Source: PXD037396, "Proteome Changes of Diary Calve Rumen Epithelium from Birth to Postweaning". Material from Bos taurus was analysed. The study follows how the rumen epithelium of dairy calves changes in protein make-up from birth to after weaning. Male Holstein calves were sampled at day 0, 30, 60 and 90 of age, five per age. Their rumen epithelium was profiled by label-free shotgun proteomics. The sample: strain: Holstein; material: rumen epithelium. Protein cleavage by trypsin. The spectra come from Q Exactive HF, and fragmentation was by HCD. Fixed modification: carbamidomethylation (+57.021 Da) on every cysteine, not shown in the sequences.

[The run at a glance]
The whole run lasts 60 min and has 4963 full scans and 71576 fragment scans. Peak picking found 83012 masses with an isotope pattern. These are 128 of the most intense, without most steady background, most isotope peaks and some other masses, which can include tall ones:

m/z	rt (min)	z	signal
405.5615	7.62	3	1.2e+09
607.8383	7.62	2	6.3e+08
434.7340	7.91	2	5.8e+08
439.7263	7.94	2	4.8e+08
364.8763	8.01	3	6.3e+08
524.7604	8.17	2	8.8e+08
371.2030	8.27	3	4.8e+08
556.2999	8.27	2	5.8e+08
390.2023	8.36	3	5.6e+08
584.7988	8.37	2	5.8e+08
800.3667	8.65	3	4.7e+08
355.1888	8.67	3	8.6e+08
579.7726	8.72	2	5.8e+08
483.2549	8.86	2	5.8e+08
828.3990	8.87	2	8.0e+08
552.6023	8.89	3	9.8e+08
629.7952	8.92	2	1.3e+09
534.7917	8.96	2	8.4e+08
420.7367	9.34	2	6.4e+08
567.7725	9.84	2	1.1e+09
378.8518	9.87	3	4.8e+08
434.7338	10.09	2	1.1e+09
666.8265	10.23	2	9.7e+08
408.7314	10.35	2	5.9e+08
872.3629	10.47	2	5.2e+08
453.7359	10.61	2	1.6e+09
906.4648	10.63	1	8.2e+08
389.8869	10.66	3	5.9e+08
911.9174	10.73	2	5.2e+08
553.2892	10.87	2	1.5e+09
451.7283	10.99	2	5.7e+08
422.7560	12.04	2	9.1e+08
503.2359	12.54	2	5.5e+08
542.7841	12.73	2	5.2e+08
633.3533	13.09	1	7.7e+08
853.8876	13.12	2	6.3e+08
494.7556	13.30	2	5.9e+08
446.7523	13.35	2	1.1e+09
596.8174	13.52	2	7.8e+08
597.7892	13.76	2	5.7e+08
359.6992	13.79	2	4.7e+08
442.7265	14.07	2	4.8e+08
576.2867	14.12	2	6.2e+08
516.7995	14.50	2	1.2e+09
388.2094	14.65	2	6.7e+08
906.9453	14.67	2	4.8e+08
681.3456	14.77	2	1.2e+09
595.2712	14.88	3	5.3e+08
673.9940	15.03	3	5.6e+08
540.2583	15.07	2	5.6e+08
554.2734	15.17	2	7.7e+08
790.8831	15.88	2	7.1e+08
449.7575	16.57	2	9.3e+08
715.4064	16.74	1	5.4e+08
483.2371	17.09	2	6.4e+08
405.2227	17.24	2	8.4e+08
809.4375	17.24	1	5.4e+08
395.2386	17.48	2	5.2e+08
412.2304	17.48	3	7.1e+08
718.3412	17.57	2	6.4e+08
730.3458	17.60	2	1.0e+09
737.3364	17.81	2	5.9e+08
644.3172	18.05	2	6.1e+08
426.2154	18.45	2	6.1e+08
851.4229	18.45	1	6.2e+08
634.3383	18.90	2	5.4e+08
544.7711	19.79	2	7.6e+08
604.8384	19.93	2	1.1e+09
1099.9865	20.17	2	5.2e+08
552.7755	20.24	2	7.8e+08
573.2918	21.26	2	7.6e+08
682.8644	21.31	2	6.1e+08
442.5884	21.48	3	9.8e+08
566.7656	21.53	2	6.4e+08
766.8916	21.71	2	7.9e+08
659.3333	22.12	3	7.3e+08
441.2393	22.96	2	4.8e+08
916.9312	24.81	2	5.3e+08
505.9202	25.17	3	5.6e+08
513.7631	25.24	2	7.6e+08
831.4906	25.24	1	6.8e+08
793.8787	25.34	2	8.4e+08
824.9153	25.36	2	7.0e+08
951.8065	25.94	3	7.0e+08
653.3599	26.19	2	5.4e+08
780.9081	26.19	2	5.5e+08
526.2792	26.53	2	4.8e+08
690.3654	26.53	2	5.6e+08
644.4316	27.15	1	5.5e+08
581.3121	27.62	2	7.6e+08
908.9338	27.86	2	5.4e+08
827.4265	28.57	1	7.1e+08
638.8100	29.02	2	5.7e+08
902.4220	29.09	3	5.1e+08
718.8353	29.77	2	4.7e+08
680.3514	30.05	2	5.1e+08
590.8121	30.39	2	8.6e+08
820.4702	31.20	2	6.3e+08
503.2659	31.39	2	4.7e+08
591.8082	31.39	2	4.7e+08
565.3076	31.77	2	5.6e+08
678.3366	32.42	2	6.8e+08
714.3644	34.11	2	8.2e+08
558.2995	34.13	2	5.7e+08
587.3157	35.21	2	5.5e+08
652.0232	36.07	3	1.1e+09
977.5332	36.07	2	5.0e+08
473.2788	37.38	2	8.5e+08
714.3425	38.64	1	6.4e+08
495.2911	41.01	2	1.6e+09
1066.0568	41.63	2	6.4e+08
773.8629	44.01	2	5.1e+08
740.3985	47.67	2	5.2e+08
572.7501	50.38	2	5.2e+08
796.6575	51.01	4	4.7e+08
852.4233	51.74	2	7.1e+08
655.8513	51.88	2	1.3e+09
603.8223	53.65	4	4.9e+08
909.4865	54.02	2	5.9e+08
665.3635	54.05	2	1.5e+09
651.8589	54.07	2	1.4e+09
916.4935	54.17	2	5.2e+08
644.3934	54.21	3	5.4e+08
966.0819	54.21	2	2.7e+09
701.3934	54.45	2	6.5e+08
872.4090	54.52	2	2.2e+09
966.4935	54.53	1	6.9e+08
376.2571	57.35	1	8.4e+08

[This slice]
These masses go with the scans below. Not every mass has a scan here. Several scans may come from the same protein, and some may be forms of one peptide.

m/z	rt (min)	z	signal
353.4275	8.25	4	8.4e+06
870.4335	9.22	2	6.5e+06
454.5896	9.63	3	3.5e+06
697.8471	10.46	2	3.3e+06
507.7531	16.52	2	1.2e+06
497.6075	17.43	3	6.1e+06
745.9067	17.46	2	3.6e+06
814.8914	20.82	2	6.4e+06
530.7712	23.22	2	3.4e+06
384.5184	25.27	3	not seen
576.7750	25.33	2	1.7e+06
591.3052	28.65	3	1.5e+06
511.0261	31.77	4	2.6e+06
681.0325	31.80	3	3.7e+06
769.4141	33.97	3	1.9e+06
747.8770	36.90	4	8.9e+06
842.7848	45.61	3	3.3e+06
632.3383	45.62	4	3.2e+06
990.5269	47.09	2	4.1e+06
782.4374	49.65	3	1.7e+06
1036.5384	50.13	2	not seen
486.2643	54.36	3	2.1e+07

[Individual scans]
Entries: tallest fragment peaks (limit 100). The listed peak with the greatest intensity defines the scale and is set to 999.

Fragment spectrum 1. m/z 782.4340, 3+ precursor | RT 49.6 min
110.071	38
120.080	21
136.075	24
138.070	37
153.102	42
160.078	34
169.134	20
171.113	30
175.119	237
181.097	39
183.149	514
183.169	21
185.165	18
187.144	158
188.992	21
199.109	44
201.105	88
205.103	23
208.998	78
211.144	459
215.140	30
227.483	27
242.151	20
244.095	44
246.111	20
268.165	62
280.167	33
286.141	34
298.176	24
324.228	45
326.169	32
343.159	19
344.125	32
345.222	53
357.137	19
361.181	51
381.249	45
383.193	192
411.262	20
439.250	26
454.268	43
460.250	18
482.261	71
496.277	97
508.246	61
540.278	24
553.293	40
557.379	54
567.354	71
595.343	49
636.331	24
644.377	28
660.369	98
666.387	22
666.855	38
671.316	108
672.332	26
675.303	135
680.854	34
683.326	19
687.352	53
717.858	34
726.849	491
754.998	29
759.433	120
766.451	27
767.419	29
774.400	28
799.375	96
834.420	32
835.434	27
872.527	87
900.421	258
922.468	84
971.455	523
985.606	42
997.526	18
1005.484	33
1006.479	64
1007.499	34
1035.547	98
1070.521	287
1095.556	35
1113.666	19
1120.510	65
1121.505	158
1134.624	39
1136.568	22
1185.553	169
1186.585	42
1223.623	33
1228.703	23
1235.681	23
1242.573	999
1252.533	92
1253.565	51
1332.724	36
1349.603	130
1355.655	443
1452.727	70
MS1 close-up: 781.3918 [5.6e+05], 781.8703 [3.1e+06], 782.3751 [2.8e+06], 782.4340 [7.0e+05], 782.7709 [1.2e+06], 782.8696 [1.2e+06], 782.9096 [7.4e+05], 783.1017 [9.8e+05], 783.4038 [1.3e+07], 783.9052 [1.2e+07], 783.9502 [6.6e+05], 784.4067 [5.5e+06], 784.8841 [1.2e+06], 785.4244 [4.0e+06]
Candidate sequences:
1. HPKPEVLGTSADGALLVSLDGLR	very likely
From: Tenascin XB (TNXB, A0AAA9RSG2)
Ions assigned: {"175.12": "y1", "345.22": "y3", "460.25": "y4", "660.37": "y6", "759.43": "y7", "872.53": "y8", "985.61": "y9", "1113.67": "y11", "1228.70": "y12", "680.85": "b14^2", "636.33": "b13-H2O^2", "672.33": "b14-NH3^2", "110.07": "imm. H"}
Likely co-fragmented peptide: LPIGDVATQYFADR/2 at m/z 783.40, with b2 211.14, b3 324.23, y3 361.18, b4 381.25, b5 496.28, b6 595.34, b7 666.39, y5 671.32, y6 799.38, y7 900.42, y8 971.46, y10 1185.55, y11 1242.57, y12 1355.66

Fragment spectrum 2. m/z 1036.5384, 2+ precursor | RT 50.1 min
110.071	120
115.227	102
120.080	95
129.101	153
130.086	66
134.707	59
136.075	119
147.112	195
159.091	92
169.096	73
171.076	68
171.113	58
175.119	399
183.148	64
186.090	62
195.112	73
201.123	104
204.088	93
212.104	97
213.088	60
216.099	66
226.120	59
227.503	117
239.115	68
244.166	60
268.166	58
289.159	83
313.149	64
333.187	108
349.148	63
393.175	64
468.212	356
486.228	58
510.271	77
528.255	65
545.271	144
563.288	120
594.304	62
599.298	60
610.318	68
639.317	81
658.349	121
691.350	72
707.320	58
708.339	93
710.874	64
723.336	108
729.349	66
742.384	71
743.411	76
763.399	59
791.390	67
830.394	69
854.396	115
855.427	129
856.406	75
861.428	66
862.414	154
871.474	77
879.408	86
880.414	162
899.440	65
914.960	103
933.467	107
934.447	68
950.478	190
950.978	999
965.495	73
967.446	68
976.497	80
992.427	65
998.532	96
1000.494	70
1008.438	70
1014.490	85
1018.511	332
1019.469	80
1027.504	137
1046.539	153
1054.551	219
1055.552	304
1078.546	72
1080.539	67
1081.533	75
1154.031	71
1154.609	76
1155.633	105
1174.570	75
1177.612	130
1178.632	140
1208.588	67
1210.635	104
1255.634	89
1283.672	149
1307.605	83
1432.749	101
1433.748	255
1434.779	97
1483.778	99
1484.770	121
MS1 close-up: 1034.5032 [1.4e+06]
Candidate sequences:
1. GIPPSGEPSAPLIYQGIMDK at M+2	very likely
From: Tenascin XB (TNXB, A0AAA9RSG2)
Ions assigned: {"147.11": "y1", "393.18": "y3", "563.29": "y5", "691.35": "y6", "854.40": "y7", "1177.61": "y10", "1432.75": "y13", "950.48": "y18^2", "171.11": "b2", "268.17": "b3", "129.10": "y1-H2O", "130.09": "y1-NH3", "545.27": "y5-H2O", "136.08": "imm. Y", "950.98": "y18^2 M+1", "1433.75": "y13 M+1"}

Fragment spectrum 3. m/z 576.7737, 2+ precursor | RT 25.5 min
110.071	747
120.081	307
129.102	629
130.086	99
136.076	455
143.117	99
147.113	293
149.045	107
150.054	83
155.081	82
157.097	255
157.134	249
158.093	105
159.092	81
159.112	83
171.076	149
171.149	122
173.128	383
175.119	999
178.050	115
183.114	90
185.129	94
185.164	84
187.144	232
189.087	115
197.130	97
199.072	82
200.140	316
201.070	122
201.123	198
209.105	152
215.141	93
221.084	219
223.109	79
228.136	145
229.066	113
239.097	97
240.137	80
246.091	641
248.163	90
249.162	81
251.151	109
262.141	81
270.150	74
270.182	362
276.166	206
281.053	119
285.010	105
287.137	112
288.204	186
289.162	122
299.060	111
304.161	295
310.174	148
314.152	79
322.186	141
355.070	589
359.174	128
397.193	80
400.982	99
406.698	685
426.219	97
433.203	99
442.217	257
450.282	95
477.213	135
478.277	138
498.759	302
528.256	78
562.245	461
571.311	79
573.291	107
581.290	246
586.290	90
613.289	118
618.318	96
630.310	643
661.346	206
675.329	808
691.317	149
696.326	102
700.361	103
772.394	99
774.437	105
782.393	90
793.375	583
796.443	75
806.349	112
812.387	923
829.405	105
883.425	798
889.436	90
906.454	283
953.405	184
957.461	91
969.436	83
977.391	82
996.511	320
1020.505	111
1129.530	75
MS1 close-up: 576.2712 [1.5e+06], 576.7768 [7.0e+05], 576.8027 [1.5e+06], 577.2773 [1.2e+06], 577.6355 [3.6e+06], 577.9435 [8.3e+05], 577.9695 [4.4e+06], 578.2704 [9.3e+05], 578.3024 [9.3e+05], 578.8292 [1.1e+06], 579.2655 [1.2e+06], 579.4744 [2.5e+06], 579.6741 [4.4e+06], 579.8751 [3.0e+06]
Candidate sequences:
1. MNLYGFHNR at M+1	near certain
From: a variant or close relative of Tenascin XB (TNXB, A0AAA9RSG2)
Ions assigned: {"175.12": "y1", "289.16": "y2", "426.22": "y3", "573.29": "y4", "630.31": "y5", "793.38": "y6", "397.19": "y6^2", "906.45": "y7", "1020.51": "y8", "246.09": "b2", "359.17": "b3", "158.09": "y1-NH3", "613.29": "y5-NH3", "889.44": "y7-NH3", "229.07": "b2-NH3", "110.07": "imm. H", "120.08": "imm. F", "136.08": "imm. Y"}

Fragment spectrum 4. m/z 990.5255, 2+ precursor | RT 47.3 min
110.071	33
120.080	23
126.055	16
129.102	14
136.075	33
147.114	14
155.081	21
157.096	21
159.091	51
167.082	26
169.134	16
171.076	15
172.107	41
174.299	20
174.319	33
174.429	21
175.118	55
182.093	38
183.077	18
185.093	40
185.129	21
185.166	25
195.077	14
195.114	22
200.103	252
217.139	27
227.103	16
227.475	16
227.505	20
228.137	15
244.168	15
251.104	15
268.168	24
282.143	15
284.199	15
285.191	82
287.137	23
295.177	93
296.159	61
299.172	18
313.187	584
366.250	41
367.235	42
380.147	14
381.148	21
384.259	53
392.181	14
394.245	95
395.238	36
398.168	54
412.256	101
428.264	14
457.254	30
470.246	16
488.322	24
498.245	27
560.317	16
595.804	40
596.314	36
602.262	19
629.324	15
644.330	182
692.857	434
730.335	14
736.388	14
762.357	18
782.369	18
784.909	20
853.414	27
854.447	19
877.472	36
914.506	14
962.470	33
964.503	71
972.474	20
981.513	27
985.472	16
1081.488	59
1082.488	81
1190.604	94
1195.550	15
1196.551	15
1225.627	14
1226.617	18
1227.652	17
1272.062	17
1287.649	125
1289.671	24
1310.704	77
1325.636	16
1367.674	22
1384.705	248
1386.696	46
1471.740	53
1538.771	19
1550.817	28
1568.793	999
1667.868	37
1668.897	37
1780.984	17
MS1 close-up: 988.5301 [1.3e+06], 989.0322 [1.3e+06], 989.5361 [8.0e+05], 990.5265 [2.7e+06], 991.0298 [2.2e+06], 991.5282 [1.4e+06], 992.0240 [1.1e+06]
Candidate sequences:
1. QALVPSPPPESPYELSLR	near certain
From: Tenascin XB (TNXB, A0AAA9RSG2)
Ions assigned: {"175.12": "y1", "488.32": "y4", "877.47": "y7", "964.50": "y8", "1190.60": "y10", "595.80": "y10^2", "1287.65": "y11", "644.33": "y11^2", "1384.71": "y12", "692.86": "y12^2", "1471.74": "y13", "1568.79": "y14", "784.91": "y14^2", "1667.87": "y15", "200.10": "b2", "313.19": "b3", "412.26": "b4", "1367.67": "y12-NH3", "182.09": "b2-H2O", "183.08": "b2-NH3", "295.18": "b3-H2O", "296.16": "b3-NH3", "394.25": "b4-H2O", "172.11": "a2", "285.19": "a3", "384.26": "a4", "981.51": "prec-H2O^2", "157.10": "internal PS-CO", "167.08": "internal PS-H2O", "185.09": "internal PS", "185.13": "internal AL", "195.11": "internal PP", "227.10": "internal PE", "282.14": "internal PSP", "284.20": "internal ALV", "136.08": "imm. Y"}

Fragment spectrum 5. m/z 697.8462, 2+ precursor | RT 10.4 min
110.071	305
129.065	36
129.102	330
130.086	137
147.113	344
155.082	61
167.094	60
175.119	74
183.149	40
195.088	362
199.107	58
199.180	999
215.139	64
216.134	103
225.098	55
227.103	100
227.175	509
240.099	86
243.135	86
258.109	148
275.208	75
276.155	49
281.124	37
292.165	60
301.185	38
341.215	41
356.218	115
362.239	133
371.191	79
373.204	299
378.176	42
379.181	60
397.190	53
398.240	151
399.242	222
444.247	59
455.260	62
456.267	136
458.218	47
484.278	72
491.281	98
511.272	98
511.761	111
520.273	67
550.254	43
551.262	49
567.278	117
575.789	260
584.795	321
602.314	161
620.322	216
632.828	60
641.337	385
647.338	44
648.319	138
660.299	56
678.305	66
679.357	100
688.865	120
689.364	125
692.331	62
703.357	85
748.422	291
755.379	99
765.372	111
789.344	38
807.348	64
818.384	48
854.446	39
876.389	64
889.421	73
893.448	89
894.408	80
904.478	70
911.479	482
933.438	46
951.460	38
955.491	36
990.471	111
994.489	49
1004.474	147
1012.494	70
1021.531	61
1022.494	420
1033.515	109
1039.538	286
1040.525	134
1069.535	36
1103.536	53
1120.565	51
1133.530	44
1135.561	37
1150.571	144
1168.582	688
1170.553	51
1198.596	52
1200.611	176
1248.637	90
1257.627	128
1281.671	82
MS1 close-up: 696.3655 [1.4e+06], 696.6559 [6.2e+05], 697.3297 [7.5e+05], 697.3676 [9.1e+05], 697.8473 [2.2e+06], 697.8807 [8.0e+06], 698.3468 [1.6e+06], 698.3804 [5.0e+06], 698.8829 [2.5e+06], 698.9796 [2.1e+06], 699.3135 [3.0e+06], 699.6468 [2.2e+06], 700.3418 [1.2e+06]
Candidate sequences:
1. HGPLTADGTTAPEK	near certain
From: Tenascin XB (TNXB, A0AAA9RSG2)
Ions assigned: {"147.11": "y1", "276.16": "y2", "373.20": "y3", "444.25": "y4", "703.36": "y7", "818.38": "y8", "889.42": "y9", "990.47": "y10", "1200.61": "y12", "1257.63": "y13", "195.09": "b2", "692.33": "b7", "951.46": "b10", "1022.49": "b11", "129.10": "y1-H2O", "130.09": "y1-NH3", "620.32": "y13-H2O^2", "933.44": "b10-H2O", "1004.47": "b11-H2O", "551.26": "b12-H2O^2", "167.09": "a2", "994.49": "a11", "371.19": "internal TTAP", "110.07": "imm. H"}
Likely co-fragmented peptide: LLEQYKEESKK/2 at m/z 697.88, with b2 227.18, y2 275.21, b3 356.22, y3 362.24, b4 484.28, y4 491.28, b5 647.34, y6 748.42, b7 904.48, y7 911.48, b8 1033.52, y8 1039.54, y9 1168.58, b10 1248.64, y10 1281.67

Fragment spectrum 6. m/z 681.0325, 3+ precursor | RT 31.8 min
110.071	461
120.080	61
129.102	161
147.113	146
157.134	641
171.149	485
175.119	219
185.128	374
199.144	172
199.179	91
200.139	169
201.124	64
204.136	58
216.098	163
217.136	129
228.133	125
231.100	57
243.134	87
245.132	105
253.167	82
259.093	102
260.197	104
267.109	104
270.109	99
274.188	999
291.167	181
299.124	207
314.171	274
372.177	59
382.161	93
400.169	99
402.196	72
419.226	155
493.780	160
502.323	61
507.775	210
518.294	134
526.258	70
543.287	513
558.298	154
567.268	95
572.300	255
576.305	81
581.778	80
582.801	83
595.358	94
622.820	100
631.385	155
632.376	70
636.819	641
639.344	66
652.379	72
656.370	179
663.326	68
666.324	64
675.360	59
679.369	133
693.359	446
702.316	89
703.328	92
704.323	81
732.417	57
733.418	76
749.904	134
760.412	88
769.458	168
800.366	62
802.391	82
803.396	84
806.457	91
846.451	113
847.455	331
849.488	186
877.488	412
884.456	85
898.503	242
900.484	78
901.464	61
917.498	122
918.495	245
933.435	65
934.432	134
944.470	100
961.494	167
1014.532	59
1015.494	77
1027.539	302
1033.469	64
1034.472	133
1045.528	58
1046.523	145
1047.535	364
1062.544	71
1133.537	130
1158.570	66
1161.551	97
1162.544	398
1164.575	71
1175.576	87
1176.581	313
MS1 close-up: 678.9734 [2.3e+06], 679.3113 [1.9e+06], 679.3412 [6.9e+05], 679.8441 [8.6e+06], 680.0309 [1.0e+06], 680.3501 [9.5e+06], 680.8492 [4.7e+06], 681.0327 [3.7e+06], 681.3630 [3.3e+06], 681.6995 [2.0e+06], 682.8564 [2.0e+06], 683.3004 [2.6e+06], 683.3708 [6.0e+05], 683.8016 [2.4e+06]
Candidate sequences:
1. LRVPEGPGAHEELLPGDVR	near certain
From: Tenascin XB (TNXB, A0AAA9RSG2)
Ions assigned: {"175.12": "y1", "274.19": "y2", "543.29": "y5", "656.37": "y6", "769.46": "y7", "898.50": "y8", "1027.54": "y9", "582.80": "y10^2", "595.36": "b5", "652.38": "b6", "806.46": "b8", "877.49": "b9", "1014.53": "b10", "507.78": "b10^2", "572.30": "b11^2", "636.82": "b12^2", "693.36": "b13^2", "749.90": "b14^2", "884.46": "b17^2", "526.26": "y5-NH3", "639.34": "y6-NH3", "253.17": "b2-NH3", "849.49": "a9", "675.36": "prec-NH3^3", "270.11": "internal PGD", "372.18": "internal EEL", "110.07": "imm. H"}

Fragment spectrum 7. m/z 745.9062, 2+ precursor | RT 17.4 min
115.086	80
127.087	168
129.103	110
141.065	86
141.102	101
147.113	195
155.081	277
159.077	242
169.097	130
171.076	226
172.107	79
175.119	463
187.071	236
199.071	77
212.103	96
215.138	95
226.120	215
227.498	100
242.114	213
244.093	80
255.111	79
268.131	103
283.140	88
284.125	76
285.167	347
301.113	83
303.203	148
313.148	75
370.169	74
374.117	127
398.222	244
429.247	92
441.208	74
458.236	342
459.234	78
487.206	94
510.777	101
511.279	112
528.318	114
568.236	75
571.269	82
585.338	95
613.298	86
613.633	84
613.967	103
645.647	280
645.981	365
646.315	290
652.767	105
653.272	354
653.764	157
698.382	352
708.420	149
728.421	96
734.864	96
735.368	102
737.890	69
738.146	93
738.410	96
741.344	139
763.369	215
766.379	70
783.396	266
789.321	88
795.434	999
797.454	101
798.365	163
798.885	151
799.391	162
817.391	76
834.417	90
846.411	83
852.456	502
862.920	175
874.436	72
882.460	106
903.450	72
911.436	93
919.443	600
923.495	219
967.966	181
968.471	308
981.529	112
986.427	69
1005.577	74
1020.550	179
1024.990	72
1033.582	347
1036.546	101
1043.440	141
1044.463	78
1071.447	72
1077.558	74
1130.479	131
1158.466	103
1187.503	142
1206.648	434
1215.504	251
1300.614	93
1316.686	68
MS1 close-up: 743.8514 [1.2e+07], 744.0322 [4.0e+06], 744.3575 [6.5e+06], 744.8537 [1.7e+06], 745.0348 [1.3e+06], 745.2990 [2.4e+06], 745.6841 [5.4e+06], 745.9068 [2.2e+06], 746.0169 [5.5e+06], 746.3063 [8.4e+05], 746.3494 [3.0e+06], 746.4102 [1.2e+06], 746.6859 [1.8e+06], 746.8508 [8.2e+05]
Candidate sequences:
1. AGRPQVVPVEGPER	very likely
From: Tenascin XB (TNXB, A0AAA9RSG2)
Ions assigned: {"175.12": "y1", "458.24": "y4", "783.40": "y7", "882.46": "y8", "981.53": "y9", "1206.65": "y11", "285.17": "b3", "708.42": "b7", "1033.58": "b10", "1316.69": "b13", "441.21": "y4-NH3", "766.38": "y7-NH3", "1005.58": "a10"}

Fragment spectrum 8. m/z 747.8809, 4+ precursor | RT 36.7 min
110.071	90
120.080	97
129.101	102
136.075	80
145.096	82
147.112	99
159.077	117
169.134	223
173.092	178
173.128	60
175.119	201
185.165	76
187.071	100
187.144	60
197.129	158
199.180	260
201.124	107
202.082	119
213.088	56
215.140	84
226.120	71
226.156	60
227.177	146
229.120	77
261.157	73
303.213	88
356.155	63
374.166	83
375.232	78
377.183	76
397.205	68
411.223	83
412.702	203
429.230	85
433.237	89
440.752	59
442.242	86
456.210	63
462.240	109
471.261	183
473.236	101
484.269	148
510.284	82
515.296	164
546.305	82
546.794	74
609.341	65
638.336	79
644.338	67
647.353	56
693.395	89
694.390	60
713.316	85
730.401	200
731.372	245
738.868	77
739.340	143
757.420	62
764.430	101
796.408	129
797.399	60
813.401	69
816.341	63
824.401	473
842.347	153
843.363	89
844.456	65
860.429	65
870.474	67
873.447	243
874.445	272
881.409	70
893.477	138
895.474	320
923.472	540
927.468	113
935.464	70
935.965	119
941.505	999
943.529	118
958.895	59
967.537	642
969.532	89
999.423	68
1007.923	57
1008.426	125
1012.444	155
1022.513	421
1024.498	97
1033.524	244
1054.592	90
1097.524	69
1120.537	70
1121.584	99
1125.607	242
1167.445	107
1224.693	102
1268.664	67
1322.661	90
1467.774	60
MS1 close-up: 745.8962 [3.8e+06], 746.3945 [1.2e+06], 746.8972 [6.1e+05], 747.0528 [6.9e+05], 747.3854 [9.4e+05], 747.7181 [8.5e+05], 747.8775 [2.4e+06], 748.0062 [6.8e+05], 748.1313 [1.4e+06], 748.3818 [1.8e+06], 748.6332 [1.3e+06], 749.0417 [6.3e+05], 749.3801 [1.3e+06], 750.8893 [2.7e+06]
Candidate sequences:
1. DAQGRPQAVPVTGDENEVAIPSLEPDRK	near certain
From: a variant or close relative of Tenascin XB (TNXB, A0AAA9RSG2)
Ions assigned: {"147.11": "y1", "303.21": "y2", "515.30": "y4", "644.34": "y5", "757.42": "y6", "844.46": "y7", "941.51": "y8", "471.26": "y8^2", "1054.59": "y9", "1125.61": "y10", "1224.69": "y11", "1467.77": "y13", "935.46": "y17^2", "1033.52": "y19^2", "187.07": "b2", "377.18": "b7^2", "824.40": "b8", "412.70": "b8^2", "923.47": "b9", "462.24": "b9^2", "1024.50": "b20^2", "129.10": "y1-H2O", "159.08": "a2", "796.41": "a8", "895.47": "a9", "935.97": "y17^2 M+1"}

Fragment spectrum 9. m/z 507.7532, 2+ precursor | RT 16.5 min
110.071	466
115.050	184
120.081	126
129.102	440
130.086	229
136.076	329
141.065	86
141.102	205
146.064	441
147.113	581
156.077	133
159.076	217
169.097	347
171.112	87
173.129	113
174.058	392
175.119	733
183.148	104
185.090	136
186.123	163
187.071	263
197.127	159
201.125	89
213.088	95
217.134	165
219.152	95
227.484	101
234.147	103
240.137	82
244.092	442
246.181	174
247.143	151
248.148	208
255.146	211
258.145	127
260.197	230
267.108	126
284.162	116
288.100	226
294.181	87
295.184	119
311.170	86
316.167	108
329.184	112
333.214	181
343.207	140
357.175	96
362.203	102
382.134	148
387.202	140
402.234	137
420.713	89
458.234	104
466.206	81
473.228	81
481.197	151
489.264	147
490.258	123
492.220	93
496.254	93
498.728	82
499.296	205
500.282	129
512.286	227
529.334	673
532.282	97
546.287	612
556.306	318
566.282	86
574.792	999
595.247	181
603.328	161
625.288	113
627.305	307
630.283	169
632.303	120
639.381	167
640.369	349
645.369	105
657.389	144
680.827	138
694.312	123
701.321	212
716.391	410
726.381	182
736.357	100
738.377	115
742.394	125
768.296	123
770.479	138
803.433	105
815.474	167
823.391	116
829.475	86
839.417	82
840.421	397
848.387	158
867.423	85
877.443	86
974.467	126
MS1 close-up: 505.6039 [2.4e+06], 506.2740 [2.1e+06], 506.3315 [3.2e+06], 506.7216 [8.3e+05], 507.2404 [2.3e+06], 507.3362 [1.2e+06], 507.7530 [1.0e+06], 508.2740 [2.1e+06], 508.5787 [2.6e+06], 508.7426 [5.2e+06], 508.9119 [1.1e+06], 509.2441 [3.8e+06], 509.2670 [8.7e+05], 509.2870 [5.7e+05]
Candidate sequences:
1. GTNWGPPASK	very likely
From: Tenascin XB (TNXB, A0AAA9RSG2)
Ions assigned: {"147.11": "y1", "234.15": "y2", "402.23": "y4", "499.30": "y5", "556.31": "y6", "742.39": "y7", "159.08": "b2", "129.10": "y1-H2O", "130.09": "y1-NH3", "839.42": "y8-NH3", "141.07": "b2-H2O"}
Likely co-fragmented peptide: GGEIQPVSVK/2 at m/z 507.29, with b2 115.05, b3 244.09, y2 246.18, y3 333.21, b4 357.18, y5 529.33, y6 657.39, y7 770.48

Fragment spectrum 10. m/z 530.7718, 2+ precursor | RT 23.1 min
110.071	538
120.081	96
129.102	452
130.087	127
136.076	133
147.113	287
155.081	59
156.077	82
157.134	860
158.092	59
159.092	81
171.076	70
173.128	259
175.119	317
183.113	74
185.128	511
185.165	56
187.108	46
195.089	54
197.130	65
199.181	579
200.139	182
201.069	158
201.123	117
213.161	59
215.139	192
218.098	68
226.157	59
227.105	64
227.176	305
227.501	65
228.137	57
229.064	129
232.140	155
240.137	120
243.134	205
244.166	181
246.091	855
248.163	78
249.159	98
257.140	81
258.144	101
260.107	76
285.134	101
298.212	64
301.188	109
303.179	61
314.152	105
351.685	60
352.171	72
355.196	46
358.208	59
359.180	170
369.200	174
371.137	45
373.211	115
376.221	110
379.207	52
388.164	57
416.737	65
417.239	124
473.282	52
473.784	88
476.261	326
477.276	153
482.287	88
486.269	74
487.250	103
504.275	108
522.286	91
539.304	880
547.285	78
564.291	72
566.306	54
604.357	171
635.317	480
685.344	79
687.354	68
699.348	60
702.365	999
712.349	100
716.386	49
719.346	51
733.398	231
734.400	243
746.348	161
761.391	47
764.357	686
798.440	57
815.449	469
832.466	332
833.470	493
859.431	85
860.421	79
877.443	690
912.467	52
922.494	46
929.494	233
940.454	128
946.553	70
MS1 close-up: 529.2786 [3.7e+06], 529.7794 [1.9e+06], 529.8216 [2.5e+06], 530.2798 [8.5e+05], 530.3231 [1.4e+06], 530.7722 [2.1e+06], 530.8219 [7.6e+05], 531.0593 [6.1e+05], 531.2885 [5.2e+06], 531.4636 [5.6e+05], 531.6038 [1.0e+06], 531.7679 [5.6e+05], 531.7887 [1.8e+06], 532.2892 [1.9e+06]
Candidate sequences:
1. MNLYGLHGR	near certain
From: Tenascin XB (TNXB, A0AAA9RSG2)
Ions assigned: {"175.12": "y1", "232.14": "y2", "369.20": "y3", "482.29": "y4", "539.30": "y5", "702.37": "y6", "351.69": "y6^2", "815.45": "y7", "929.49": "y8", "246.09": "b2", "158.09": "y1-NH3", "352.17": "y3-NH3", "685.34": "y6-NH3", "912.47": "y8-NH3", "229.06": "b2-NH3", "218.10": "a2", "110.07": "imm. H", "136.08": "imm. Y"}
Likely co-fragmented peptide: ALLEMQQTK/2 at m/z 531.29, with y1 147.11, b2 185.13, y2 248.16, b3 298.21, y3 376.22, y4 504.28, y5 635.32, y6 764.36, y7 877.44

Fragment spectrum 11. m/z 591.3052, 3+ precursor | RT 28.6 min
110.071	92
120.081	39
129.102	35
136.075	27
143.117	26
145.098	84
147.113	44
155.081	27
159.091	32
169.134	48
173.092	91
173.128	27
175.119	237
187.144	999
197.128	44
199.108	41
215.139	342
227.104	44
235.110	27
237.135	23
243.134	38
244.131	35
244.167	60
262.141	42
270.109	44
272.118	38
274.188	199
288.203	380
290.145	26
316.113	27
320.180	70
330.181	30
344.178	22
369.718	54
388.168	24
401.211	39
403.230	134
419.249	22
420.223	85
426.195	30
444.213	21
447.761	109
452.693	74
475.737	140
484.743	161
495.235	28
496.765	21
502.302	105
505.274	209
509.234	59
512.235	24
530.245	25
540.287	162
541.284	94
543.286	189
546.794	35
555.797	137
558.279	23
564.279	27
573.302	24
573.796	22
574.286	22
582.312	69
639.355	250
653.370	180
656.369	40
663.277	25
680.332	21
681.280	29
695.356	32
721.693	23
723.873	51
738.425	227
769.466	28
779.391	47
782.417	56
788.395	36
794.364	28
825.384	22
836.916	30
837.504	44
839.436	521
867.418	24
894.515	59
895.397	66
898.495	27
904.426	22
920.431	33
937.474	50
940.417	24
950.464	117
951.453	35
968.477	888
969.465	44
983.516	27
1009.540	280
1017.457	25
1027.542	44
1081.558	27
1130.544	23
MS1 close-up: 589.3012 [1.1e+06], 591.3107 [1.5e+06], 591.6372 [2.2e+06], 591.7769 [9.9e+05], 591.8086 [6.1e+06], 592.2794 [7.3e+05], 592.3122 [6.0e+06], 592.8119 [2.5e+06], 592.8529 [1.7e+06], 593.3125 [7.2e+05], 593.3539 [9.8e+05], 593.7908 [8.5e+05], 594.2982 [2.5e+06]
Compared with scan 6, the neutral mass is about 269.18 Da lighter. The peaks in common include that scan's y1, y2, y5, y6, y7, y8 and y9.
Candidate sequences:
1. VPEGPGAHEELLPGDVR	near certain
From: Tenascin XB (TNXB, A0AAA9RSG2)
Ions assigned: {"175.12": "y1", "274.19": "y2", "543.29": "y5", "656.37": "y6", "769.47": "y7", "898.50": "y8", "1027.54": "y9", "695.36": "y13^2", "723.87": "y14^2", "788.40": "y15^2", "836.92": "y16^2", "558.28": "y16^3", "197.13": "b2", "639.36": "y6-NH3", "320.18": "y6-NH3^2", "1009.54": "y9-H2O", "505.27": "y9-H2O^2", "573.80": "y10-H2O^2", "574.29": "y10-NH3^2", "779.39": "y15-H2O^2", "169.13": "a2", "270.11": "internal PGD", "509.23": "internal HEEL", "110.07": "imm. H"}

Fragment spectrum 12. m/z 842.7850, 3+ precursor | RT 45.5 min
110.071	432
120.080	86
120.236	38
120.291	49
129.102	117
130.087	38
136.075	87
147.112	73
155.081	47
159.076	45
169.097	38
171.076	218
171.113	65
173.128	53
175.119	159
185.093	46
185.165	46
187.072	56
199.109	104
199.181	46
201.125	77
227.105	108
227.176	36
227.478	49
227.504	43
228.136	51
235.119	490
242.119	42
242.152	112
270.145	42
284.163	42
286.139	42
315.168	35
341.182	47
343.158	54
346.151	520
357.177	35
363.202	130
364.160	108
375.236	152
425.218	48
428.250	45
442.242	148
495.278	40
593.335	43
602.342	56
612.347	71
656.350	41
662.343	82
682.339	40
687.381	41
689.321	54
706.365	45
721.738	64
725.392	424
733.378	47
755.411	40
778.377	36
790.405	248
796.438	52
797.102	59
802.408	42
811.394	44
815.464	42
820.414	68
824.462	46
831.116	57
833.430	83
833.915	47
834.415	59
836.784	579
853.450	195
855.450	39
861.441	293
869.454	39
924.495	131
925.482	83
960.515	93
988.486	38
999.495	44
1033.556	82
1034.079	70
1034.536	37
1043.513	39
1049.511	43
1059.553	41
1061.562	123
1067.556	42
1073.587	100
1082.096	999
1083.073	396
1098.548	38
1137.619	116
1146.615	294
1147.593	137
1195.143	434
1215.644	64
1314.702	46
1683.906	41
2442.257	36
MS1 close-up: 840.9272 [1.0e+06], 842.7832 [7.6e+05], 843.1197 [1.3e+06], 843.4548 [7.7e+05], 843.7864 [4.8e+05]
Candidate sequences:
1. HPEPPERPLLGELTVAGATADSLR	near certain
From: Tenascin XB (TNXB, A0AAA9RSG2)
Ions assigned: {"175.12": "y1", "375.24": "y3", "662.34": "y6", "733.38": "y7", "790.41": "y8", "861.44": "y9", "960.52": "y10", "1061.56": "y11", "1683.91": "y17", "1033.56": "y20^2", "1082.10": "y21^2", "1146.62": "y22^2", "1195.14": "y23^2", "235.12": "b2", "364.16": "b3", "1073.59": "y21-NH3^2", "1137.62": "y22-H2O^2", "346.15": "b3-H2O", "824.46": "b15-H2O^2", "924.50": "b18-NH3^2", "1067.56": "b21-H2O^2", "836.78": "prec-H2O^3", "159.08": "internal GE-CO", "171.11": "internal LG", "173.13": "internal TV-CO", "187.07": "internal GE", "199.11": "internal PE-CO", "199.18": "internal LL-CO", "201.13": "internal TV", "227.11": "internal PE", "227.18": "internal LL", "228.14": "internal VAG", "110.07": "imm. H"}

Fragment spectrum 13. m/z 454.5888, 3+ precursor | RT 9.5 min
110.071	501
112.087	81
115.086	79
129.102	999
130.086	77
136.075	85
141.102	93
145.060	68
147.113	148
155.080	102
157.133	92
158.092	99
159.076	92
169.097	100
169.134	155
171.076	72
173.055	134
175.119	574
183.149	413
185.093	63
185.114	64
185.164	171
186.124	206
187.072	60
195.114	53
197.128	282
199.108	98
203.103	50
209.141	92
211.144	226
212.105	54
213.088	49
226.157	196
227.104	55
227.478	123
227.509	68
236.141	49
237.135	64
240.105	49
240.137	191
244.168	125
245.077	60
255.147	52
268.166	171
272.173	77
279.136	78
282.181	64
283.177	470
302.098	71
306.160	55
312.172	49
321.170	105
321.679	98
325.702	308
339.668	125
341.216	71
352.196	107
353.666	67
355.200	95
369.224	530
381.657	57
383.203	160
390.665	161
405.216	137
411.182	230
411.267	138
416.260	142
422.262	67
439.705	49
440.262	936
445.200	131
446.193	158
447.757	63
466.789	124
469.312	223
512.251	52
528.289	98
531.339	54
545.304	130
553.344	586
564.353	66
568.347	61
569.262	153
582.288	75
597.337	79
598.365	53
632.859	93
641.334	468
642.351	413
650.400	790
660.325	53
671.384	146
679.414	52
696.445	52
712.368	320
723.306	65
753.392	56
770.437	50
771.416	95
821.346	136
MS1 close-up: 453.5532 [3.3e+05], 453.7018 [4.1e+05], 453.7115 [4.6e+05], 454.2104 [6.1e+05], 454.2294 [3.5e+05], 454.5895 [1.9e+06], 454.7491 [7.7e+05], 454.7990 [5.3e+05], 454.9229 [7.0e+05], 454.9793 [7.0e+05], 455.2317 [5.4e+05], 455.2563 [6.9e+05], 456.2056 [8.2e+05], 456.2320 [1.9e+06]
Candidate sequences:
1. DGEKPGKPLAPPR	near certain
From: Tenascin XB (TNXB, A0AAA9RSG2)
Ions assigned: {"175.12": "y1", "272.17": "y2", "369.22": "y3", "185.11": "y3^2", "440.26": "y4", "553.34": "y5", "650.40": "y6", "325.70": "y6^2", "466.79": "y9^2", "173.06": "b2", "302.10": "b3", "712.37": "b7", "405.22": "b8^2", "158.09": "y1-NH3", "255.15": "y2-NH3", "352.20": "y3-NH3", "145.06": "a2", "282.18": "internal PLA", "283.18": "internal KPG", "355.20": "internal EKP", "564.35": "internal PGKPLA", "112.09": "imm. R-NH3"}

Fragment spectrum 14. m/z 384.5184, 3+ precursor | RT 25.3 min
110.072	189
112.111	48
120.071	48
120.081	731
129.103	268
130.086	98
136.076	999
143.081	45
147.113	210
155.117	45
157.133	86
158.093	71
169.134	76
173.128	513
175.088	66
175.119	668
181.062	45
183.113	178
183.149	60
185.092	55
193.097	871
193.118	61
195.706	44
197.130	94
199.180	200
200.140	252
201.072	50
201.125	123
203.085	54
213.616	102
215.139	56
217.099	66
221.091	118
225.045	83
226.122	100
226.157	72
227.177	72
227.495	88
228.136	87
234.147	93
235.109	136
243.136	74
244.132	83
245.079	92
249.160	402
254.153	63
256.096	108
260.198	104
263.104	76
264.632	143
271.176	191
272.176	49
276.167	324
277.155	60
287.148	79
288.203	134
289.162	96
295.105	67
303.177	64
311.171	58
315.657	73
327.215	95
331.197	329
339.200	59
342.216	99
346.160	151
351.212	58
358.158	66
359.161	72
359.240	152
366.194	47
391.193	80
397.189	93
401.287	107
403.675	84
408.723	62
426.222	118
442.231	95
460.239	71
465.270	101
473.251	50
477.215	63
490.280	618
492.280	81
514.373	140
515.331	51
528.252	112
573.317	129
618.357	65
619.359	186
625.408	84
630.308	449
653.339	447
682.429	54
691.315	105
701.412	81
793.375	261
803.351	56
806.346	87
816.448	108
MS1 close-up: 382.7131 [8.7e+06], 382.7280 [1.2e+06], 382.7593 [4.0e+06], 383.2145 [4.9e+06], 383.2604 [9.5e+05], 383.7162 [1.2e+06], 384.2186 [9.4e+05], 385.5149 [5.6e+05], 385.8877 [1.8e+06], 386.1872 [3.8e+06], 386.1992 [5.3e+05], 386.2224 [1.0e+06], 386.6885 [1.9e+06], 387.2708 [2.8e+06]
Candidate sequences:
1. MNLYGFHNR	near certain
From: a variant or close relative of Tenascin XB (TNXB, A0AAA9RSG2)
Ions assigned: {"175.12": "y1", "289.16": "y2", "426.22": "y3", "213.62": "y3^2", "287.15": "y4^2", "630.31": "y5", "315.66": "y5^2", "793.38": "y6", "397.19": "y6^2", "158.09": "y1-NH3", "110.07": "imm. H", "120.08": "imm. F", "136.08": "imm. Y"}

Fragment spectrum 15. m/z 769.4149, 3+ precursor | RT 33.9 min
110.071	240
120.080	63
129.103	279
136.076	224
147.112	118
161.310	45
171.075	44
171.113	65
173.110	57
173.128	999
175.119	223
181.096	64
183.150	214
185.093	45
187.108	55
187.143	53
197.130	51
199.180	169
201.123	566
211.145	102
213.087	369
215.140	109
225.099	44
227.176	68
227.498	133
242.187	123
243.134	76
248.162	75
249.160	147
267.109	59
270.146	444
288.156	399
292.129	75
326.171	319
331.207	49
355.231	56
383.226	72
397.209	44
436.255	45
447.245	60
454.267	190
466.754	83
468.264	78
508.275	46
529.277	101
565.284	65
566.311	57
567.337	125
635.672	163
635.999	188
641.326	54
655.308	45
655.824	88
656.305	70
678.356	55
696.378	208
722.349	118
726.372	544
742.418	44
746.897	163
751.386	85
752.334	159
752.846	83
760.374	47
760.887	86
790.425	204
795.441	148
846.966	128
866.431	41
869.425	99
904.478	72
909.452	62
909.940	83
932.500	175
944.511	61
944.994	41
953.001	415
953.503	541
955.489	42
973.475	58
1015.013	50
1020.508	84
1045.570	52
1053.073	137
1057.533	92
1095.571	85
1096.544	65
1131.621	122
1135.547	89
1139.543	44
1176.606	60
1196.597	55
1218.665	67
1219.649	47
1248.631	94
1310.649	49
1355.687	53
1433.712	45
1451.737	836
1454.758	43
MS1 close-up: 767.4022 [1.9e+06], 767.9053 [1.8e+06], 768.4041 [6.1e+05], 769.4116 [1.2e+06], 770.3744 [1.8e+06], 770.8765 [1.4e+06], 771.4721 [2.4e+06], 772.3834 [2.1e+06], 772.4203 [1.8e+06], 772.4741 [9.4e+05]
Candidate sequences:
1. TVSLPDLKPGTTYHVEVHGVR at M+1	near certain
From: Tenascin XB (TNXB, A0AAA9RSG2)
Ions assigned: {"175.12": "y1", "331.21": "y3", "468.26": "y4", "567.34": "y5", "696.38": "y6", "795.44": "y7", "932.50": "y8", "466.75": "y8^2", "1095.57": "y9", "1196.60": "y10", "1451.74": "y13", "726.37": "y13^2", "790.43": "y14^2", "846.97": "y15^2", "904.48": "y16^2", "953.00": "y17^2", "1053.07": "y19^2", "201.12": "b2", "288.16": "b3", "678.36": "y6-H2O", "1433.71": "y13-H2O", "270.15": "b3-H2O", "383.23": "b4-H2O", "746.90": "b14-H2O^2", "1057.53": "b20-NH3^2", "173.13": "a2", "183.15": "internal LP-CO", "185.09": "internal PD-CO", "187.11": "internal VS", "211.15": "internal LP", "213.09": "internal PD", "242.19": "internal LK", "326.17": "internal LPD", "454.27": "internal PDLK", "110.07": "imm. H", "136.08": "imm. Y", "953.50": "y17^2 M+1"}

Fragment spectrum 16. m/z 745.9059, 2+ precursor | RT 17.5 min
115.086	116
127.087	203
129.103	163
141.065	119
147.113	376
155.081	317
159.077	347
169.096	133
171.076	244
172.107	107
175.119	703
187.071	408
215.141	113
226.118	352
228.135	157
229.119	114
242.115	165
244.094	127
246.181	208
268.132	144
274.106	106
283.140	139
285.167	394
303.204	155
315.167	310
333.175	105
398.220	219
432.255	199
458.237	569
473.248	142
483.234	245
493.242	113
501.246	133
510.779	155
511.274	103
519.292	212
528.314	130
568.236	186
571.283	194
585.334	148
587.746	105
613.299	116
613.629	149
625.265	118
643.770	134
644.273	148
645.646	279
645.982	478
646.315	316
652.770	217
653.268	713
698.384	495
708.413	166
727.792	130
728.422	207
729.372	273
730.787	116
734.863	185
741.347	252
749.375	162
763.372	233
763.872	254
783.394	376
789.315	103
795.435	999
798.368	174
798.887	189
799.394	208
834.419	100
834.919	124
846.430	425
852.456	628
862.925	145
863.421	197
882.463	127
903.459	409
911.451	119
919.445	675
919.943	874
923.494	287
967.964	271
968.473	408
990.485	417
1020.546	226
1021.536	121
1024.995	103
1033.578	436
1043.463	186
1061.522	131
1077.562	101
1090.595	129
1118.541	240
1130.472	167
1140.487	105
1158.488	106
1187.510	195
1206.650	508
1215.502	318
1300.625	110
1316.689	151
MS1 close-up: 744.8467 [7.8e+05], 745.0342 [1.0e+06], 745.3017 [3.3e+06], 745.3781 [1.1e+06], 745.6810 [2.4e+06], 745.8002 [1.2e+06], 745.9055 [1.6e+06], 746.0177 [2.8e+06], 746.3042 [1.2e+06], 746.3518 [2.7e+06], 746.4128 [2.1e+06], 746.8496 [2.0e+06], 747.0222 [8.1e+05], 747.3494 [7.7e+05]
Same precursor as scan 7 and at about the same time. The peaks in common include that scan's b7, b10, b13, y1, y4, y7, y8 and y11.
Candidate sequences:
1. AGRPQVVPVEGPER	very likely
From: Tenascin XB (TNXB, A0AAA9RSG2)
Ions assigned: {"175.12": "y1", "458.24": "y4", "783.39": "y7", "882.46": "y8", "1206.65": "y11", "285.17": "b3", "708.41": "b7", "1033.58": "b10", "1090.60": "b11", "1316.69": "b13", "585.33": "b12-H2O^2"}

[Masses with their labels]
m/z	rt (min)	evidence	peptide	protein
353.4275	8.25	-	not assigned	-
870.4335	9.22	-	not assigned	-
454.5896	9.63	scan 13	DGEKPGKPLAPPR	TNXB
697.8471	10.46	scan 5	HGPLTADGTTAPEK	TNXB
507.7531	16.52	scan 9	GTNWGPPASK	TNXB
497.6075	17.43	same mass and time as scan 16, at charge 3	AGRPQVVPVEGPER	TNXB
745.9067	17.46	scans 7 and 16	AGRPQVVPVEGPER	TNXB
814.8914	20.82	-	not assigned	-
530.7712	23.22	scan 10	MNLYGLHGR	TNXB
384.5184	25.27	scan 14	MNLYGFHNR	a variant or close relative of TNXB
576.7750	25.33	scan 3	MNLYGFHNR at M+1	a variant or close relative of TNXB
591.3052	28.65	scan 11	VPEGPGAHEELLPGDVR	TNXB
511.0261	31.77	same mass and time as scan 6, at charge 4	LRVPEGPGAHEELLPGDVR	TNXB
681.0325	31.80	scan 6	LRVPEGPGAHEELLPGDVR	TNXB
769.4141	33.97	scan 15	TVSLPDLKPGTTYHVEVHGVR at M+1	TNXB
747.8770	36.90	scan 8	DAQGRPQAVPVTGDENEVAIPSLEPDRK	a variant or close relative of TNXB
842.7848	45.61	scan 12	HPEPPERPLLGELTVAGATADSLR	TNXB
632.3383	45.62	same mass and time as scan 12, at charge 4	HPEPPERPLLGELTVAGATADSLR	TNXB
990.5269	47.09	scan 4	QALVPSPPPESPYELSLR	TNXB
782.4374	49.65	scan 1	HPKPEVLGTSADGALLVSLDGLR	TNXB
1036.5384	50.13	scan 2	GIPPSGEPSAPLIYQGIMDK at M+2	TNXB
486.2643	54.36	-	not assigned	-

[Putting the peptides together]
- Scans 1, 2, 3, 4, 5, 6, 7, 8, 9, 10, 11, 12, 13, 14, 15 and 16: 14 peptides of Tenascin XB (TNXB, A0AAA9RSG2) or of its close relatives.